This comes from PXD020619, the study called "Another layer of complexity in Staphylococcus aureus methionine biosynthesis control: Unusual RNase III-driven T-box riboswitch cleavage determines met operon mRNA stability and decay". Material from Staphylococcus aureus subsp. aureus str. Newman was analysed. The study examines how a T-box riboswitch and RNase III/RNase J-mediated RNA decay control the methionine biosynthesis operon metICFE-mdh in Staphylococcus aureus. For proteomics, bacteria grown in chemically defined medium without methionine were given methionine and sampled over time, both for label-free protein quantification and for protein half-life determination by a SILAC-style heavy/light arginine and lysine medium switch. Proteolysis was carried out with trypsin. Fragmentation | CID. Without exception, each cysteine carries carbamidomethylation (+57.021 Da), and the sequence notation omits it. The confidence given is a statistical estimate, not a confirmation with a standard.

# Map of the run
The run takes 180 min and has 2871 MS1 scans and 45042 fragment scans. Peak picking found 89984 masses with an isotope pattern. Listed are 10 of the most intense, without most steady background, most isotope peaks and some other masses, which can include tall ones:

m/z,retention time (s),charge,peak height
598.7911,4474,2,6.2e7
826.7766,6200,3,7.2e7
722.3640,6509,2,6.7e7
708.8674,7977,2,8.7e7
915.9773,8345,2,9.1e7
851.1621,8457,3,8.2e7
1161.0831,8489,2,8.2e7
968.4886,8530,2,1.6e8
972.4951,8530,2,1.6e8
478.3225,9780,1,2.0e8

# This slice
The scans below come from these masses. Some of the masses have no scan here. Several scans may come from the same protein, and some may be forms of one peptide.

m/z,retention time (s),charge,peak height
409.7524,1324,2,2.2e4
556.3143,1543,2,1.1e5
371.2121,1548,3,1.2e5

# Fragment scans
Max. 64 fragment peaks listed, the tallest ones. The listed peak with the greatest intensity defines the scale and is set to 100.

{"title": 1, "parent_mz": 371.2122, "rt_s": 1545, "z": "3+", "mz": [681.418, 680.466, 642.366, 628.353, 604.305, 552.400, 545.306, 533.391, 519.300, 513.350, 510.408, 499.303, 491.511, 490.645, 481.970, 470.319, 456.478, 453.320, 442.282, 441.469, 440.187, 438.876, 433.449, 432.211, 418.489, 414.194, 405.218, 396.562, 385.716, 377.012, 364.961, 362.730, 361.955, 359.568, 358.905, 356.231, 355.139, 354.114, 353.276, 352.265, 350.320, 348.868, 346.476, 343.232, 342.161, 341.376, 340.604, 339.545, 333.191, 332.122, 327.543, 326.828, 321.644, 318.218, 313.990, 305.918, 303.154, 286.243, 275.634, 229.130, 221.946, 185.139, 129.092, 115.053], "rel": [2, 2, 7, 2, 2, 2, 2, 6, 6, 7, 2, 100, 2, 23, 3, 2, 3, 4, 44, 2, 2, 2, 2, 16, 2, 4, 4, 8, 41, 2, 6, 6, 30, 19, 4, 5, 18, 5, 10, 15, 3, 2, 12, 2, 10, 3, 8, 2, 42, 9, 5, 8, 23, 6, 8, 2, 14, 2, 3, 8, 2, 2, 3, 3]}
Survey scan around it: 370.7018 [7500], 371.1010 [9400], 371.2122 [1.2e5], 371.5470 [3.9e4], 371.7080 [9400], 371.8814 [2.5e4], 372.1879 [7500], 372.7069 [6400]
Putative peptide: GGNLKPLEQR
Conf.: 99%
Source protein: Glutamyl endopeptidase (sspA, P0C1U8)
Ion assignments: b2 115.053; int NLK 356.231; y6 2+ 385.716; b8 2+ 405.218; y3-H2O 414.194; y3 432.211; y7 2+ 442.282; y8 2+ 499.303; y9-NH3 2+ 519.300; y4 545.306; y5 642.366

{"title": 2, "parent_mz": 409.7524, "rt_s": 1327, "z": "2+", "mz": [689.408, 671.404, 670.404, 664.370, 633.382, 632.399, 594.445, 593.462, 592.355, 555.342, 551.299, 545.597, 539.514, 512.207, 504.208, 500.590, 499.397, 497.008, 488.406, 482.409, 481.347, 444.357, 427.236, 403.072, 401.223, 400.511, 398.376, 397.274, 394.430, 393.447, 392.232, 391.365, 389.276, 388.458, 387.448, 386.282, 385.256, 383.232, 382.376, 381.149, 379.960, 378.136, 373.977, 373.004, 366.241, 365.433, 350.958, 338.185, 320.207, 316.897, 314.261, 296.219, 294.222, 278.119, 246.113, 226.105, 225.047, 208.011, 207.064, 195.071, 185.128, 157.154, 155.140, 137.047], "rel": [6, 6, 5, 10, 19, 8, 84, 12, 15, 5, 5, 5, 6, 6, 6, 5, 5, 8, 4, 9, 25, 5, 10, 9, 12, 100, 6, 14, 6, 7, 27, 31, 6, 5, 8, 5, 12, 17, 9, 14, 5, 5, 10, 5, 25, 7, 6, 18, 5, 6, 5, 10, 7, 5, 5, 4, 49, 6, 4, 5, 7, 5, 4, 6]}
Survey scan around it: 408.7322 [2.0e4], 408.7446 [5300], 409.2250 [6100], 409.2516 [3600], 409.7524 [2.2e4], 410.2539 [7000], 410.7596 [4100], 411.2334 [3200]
Putative peptide: SHLVNIK[Label:13C(6)15N(2)]
Conf.: 75%
Other possibilities: none of these (confidence 25%)
Source protein: TelA-like protein SAV1406 (SAV1406, P60107), if the peptide is right
Ion assignments: b3 338.185; y6 2+ 366.241; b5 551.299; b6 664.370

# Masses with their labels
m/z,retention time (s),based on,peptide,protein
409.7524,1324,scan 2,SHLVNIK[Label:13C(6)15N(2)] (uncertain),"SAV1406, if the peptide is right"
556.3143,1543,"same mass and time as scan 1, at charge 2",GGNLKPLEQR,sspA
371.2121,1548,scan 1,GGNLKPLEQR,sspA